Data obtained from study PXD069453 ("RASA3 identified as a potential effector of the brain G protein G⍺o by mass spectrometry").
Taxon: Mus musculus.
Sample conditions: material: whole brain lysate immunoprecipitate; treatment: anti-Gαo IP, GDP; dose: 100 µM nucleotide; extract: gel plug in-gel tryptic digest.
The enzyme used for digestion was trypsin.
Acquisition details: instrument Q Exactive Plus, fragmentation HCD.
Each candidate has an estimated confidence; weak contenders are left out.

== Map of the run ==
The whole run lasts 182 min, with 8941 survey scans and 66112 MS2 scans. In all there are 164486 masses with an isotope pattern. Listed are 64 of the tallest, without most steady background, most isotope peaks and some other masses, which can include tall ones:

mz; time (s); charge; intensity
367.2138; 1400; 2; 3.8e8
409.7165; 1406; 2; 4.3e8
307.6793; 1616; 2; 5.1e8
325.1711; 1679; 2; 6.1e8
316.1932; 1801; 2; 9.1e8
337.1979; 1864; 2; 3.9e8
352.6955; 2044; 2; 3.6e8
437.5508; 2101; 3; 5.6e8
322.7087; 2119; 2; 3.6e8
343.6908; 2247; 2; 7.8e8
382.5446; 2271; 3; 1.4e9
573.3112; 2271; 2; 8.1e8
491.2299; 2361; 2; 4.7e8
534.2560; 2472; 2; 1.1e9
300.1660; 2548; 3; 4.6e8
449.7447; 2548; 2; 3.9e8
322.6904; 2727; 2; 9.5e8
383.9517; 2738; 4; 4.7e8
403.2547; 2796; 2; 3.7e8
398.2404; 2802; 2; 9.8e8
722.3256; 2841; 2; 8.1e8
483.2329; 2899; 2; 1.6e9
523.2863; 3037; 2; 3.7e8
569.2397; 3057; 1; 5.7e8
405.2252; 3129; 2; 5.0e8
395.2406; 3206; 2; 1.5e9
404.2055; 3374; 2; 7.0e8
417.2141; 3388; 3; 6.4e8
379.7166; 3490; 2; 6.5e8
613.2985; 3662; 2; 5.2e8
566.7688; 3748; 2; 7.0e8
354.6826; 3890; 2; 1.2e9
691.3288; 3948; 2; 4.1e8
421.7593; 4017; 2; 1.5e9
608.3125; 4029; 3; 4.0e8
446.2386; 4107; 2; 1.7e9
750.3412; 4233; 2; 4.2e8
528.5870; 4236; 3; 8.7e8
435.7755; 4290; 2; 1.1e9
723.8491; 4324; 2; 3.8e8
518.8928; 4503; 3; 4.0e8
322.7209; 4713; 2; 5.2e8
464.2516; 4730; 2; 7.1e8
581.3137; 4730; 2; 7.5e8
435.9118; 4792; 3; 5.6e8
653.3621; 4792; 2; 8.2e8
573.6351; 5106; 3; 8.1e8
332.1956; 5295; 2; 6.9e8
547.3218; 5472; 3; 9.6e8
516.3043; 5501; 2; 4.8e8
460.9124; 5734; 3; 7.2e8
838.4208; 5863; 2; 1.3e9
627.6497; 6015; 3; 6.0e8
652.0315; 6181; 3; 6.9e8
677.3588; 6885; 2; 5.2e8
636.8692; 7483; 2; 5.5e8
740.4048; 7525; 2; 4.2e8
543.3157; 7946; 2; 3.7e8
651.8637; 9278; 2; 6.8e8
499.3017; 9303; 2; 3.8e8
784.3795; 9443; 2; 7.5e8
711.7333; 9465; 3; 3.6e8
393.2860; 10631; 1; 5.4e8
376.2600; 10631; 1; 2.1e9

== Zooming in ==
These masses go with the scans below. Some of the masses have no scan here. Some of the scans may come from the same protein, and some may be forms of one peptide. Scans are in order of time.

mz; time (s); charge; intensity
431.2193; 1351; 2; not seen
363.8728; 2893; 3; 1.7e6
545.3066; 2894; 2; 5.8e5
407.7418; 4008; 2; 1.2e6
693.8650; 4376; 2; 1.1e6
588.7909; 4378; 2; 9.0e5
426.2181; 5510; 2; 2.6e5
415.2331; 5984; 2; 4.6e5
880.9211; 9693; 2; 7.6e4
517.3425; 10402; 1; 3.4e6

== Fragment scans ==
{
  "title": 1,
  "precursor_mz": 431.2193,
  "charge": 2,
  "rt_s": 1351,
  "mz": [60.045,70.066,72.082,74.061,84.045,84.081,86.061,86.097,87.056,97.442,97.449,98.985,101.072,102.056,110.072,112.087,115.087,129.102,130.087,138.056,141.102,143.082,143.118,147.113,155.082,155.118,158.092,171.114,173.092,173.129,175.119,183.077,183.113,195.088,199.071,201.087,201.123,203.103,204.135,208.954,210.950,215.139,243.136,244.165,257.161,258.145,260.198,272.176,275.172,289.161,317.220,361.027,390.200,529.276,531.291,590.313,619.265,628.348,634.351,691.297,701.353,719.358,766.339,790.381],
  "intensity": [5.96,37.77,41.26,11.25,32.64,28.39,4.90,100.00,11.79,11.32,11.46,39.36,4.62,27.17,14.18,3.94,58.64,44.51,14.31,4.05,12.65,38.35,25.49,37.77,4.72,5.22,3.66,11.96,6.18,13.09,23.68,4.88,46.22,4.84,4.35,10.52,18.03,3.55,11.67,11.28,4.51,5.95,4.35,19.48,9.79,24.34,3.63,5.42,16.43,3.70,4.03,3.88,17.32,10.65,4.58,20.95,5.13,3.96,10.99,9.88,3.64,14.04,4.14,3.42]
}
Ions assigned:
  147.113 y1+ +K
  275.172 y2+ +Q
  390.200 y3+ +D
  590.313 y5+ +SI
  719.358 y6+ +E
  143.082 b2+ +AA
  129.102 y1-H2O+
  130.087 y1-NH3+
  257.161 y2-H2O+
  258.145 y2-NH3+
  701.353 y6-H2O+
  115.087 a2+
  60.045 S immonium
  84.045 E-H2O immonium
  84.081 K-NH3 immonium
  86.097 L/I immonium
  101.072 Q immonium
  102.056 E immonium
Best candidate: AAESIDQK
Est. probability: 99%
Close rivals: -

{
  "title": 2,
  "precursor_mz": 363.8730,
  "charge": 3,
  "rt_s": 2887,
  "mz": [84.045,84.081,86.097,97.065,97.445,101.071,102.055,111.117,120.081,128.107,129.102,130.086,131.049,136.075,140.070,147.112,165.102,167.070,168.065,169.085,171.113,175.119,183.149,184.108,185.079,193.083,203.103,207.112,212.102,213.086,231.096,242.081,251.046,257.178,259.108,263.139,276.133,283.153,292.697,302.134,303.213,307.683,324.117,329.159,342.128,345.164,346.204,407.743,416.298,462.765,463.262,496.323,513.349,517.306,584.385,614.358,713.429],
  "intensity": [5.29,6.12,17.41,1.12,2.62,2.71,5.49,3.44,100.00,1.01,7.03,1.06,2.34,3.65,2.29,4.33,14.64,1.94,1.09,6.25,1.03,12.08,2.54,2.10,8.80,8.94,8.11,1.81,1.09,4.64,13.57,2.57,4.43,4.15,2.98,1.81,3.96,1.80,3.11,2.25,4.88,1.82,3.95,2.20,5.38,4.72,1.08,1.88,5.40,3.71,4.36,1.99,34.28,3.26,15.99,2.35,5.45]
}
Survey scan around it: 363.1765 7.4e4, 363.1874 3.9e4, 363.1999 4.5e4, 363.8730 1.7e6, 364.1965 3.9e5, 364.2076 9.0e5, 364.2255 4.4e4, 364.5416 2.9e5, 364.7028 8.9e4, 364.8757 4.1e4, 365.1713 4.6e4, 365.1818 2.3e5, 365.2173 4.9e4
Ions assigned:
  175.119 y1+ +R
  303.213 y2+ +K
  416.298 y3+ +L
  513.349 y4+ +P
  257.178 y4++
  584.385 y5+ +A
  292.697 y5++
  713.429 y6+ +E
  407.743 y7++ +T
  276.133 b2+ +FQ
  496.323 y4-NH3+
  462.765 y8-H2O++
  463.262 y8-NH3++
  259.108 b2-NH3+
  203.103 int. TE-CO
  213.086 int. TE-H2O
  231.096 int. TE
  302.134 int. TEA
  84.045 E-H2O immonium
  84.081 K-NH3 immonium
  86.097 L/I immonium
  101.071 Q immonium
  102.055 E immonium
  120.081 F immonium
Best candidate: FQTEAPLKR
Est. probability: 99%
Close rivals: -

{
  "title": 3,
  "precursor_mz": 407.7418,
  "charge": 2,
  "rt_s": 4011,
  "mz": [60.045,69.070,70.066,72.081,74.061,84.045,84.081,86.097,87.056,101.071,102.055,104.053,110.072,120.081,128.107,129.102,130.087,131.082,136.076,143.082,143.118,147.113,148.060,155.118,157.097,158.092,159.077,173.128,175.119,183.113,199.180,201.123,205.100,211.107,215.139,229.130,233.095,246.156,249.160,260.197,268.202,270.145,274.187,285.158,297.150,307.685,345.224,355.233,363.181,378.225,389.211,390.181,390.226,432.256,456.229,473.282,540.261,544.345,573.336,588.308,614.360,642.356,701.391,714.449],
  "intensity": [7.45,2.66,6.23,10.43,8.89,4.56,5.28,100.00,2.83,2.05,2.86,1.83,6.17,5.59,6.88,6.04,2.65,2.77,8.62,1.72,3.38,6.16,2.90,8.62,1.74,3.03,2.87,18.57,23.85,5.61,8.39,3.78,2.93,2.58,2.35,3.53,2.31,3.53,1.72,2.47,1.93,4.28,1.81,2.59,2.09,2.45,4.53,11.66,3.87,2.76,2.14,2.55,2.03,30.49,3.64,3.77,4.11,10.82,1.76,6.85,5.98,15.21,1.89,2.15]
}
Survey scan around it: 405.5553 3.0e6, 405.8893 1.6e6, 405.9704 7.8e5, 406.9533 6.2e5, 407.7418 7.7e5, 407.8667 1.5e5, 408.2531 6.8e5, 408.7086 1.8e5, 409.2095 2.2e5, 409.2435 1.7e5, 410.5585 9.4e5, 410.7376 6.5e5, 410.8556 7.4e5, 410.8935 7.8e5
Ions assigned:
  175.119 y1+ +R
  473.282 y4+ +GLQ
  588.308 y5+ +D
  701.391 y6+ +L
  158.092 y1-NH3+
  199.180 a2+
  84.045 Q-NH3 immonium
  86.097 L/I immonium
  101.071 Q immonium
Best candidate: LLDGLQR
Est. probability: 40%
Close rivals: IQDLVAR 30%
Different peptides fit this precursor.

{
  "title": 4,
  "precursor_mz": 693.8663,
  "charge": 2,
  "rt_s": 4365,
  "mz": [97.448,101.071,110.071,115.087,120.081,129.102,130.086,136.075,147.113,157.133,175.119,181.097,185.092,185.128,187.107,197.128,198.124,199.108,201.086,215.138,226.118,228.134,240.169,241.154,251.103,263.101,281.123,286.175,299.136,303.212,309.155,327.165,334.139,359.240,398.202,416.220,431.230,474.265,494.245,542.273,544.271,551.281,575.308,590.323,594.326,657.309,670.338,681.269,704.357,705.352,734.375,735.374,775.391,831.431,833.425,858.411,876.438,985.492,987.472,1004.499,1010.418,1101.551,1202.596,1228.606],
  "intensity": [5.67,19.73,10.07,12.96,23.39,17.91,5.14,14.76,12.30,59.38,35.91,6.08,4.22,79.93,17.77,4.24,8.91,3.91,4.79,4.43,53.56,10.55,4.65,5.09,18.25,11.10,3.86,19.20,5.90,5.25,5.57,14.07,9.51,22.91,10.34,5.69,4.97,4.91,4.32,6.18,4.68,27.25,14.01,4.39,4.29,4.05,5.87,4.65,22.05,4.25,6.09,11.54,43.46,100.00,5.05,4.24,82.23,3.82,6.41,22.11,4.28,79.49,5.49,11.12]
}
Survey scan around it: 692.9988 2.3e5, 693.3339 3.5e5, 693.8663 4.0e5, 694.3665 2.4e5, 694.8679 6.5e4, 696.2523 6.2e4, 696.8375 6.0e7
Ions assigned:
  175.119 y1+ +R
  359.240 y3+ +AI
  474.265 y4+ +D
  575.308 y5+ +T
  704.357 y6+ +E
  775.391 y7+ +A
  876.438 y8+ +T
  1004.499 y9+ +Q
  1101.551 y10+ +P
  551.281 y10++
  1202.596 y11+ +T
  185.128 b2+ +AL
  286.175 b3+ +T
  987.472 y9-NH3+
  494.245 y9-NH3++
  542.273 y10-H2O++
  594.326 b6-H2O+
  157.133 a2+
  181.097 int. TP-H2O
  197.128 int. LT-H2O
  198.124 int. PQ-CO
  199.108 int. TP
  201.086 int. AE
  215.138 int. LT
  226.118 int. PQ
  309.155 int. TPQ-H2O
  327.165 int. TPQ
  398.202 int. PQTA
  101.071 Q immonium
Best candidate: ALTPQTAETDAIR
Est. probability: 99%
Close rivals: -

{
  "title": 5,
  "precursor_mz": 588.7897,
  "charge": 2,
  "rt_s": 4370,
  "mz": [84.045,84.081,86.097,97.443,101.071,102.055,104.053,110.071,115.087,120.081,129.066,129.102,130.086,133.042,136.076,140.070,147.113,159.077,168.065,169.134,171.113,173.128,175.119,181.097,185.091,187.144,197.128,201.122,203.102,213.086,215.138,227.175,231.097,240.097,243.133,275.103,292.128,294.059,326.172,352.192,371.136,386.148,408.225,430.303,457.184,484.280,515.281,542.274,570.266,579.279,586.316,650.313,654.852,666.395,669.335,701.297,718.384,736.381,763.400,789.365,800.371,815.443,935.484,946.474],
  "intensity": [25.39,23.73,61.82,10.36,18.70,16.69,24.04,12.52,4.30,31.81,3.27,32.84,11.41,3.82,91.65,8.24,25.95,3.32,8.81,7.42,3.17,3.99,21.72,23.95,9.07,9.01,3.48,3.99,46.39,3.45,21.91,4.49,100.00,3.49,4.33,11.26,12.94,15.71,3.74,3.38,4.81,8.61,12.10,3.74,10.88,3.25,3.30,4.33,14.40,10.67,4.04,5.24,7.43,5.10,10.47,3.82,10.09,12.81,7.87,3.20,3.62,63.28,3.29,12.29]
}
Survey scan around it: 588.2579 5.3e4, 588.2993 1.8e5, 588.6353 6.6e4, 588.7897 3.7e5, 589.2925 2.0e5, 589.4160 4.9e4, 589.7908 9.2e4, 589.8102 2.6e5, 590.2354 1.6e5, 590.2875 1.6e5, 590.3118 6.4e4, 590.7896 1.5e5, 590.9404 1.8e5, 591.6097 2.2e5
Ions assigned:
  147.113 y1+ +K
  430.303 y4+ +ALV
  718.384 y6+ +C(cam)Q
  815.443 y7+ +P
  408.225 y7++
  946.474 y8+ +M
  231.097 b2+ +TE
  129.102 y1-H2O+
  130.086 y1-NH3+
  213.086 b2-H2O+
  203.102 a2+
  386.148 int. PC(cam)Q
  457.184 int. PC(cam)QA
  570.266 int. PC(cam)QAL
  669.335 int. PC(cam)QALV
  84.045 E-H2O immonium
  84.081 K-NH3 immonium
  86.097 L/I immonium
  101.071 Q immonium
  102.055 E immonium
  104.053 M immonium
  133.042 C(cam) immonium
Best candidate: TEMPC(cam)QALVK
Est. probability: 99%
Close rivals: -

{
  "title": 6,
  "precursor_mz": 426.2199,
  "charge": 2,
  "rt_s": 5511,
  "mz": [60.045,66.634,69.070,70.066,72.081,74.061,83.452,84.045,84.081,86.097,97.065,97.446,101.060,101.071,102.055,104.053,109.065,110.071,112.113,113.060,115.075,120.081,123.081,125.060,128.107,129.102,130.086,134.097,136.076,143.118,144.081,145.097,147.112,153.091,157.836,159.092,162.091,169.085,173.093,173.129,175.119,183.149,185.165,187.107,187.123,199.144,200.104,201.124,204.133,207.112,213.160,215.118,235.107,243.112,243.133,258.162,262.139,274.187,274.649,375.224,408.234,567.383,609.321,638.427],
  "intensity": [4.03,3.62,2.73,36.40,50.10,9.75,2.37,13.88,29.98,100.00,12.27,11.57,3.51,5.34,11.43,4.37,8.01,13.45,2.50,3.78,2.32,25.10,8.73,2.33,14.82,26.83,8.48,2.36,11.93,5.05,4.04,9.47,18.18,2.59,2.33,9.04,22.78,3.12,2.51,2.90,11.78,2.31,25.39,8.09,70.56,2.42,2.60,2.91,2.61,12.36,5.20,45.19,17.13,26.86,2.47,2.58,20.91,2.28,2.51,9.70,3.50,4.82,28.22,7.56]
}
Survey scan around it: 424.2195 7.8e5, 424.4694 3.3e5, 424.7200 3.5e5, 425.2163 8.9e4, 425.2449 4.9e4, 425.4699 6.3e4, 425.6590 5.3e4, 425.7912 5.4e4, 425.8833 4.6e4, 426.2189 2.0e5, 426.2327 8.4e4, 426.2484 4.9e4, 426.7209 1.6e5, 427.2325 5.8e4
Ions assigned: -
Best candidate: unassigned

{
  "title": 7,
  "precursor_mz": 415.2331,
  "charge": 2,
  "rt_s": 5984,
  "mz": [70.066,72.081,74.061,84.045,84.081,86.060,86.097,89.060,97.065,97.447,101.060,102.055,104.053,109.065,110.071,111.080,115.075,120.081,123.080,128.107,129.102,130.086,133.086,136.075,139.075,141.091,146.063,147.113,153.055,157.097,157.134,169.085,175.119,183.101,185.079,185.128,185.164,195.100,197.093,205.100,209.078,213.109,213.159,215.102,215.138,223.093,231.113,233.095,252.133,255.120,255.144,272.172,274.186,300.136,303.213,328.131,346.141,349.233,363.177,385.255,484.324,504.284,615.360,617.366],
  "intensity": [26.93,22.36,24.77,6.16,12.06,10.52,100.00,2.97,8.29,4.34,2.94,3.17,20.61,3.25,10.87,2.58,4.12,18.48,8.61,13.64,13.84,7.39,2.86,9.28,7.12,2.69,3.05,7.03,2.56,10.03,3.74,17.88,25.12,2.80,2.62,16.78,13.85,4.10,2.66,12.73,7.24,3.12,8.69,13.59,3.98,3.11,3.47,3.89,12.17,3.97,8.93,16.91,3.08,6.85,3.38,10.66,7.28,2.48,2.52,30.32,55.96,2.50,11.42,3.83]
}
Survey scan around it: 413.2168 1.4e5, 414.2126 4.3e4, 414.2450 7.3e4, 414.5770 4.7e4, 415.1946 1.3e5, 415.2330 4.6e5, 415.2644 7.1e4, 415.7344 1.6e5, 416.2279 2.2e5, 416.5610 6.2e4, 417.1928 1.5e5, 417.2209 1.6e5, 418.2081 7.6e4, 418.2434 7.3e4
Ions assigned:
  175.119 y1+ +R
  272.172 y2+ +P
  385.255 y3+ +L
  484.324 y4+ +V
  615.360 y5+ +M
  215.102 b2+ +(ac)-AT
  346.141 b3+ +M
  255.144 y2-NH3+
  197.093 b2-H2O+
  328.131 b3-H2O+
  86.060 a1+
  185.164 int. VL-CO
  205.100 int. TM-CO
  213.159 int. VL
  233.095 int. TM
  70.066 P immonium
  72.081 V immonium
  74.061 T immonium
  86.097 L/I immonium
  104.053 M immonium
Best candidate: (ac)-ATMVLPR
Est. probability: 99%
Close rivals: -

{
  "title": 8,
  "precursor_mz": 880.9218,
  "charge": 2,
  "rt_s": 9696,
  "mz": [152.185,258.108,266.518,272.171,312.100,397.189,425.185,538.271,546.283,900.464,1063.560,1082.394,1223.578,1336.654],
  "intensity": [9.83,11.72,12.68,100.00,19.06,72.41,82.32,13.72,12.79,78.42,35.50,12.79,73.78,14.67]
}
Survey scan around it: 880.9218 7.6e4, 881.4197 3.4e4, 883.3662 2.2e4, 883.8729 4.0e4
Ions assigned:
  546.283 y4+
  900.464 y8+
  1063.560 y9+ +Y
  1223.578 y10+ +C(cam)
  1336.654 y11+ +L
  312.100 b3+ +C(pyrocam)PA
  425.185 b4+ +L
  538.271 b5+ +L
  397.189 a4+
Best candidate: C(pyrocam)PALLC(cam)YPASVLEER
Est. probability: 40%
Close rivals: -

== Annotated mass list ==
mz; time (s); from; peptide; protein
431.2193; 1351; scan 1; AAESIDQK; Fnbp1
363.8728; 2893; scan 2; FQTEAPLKR; Atp2b4
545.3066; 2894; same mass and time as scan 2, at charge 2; FQTEAPLKR; Atp2b4
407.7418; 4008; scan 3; LLDGLQR (only a guess); -
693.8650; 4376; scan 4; ALTPQTAETDAIR; Eipr1
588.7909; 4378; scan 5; TEMPC(cam)QALVK; Ckap5
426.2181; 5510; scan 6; not assigned; -
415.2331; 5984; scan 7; (ac)-ATMVLPR; Klc2
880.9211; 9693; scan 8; C(pyrocam)PALLC(cam)YPASVLEER (only a guess); Mterf2, if the peptide is right
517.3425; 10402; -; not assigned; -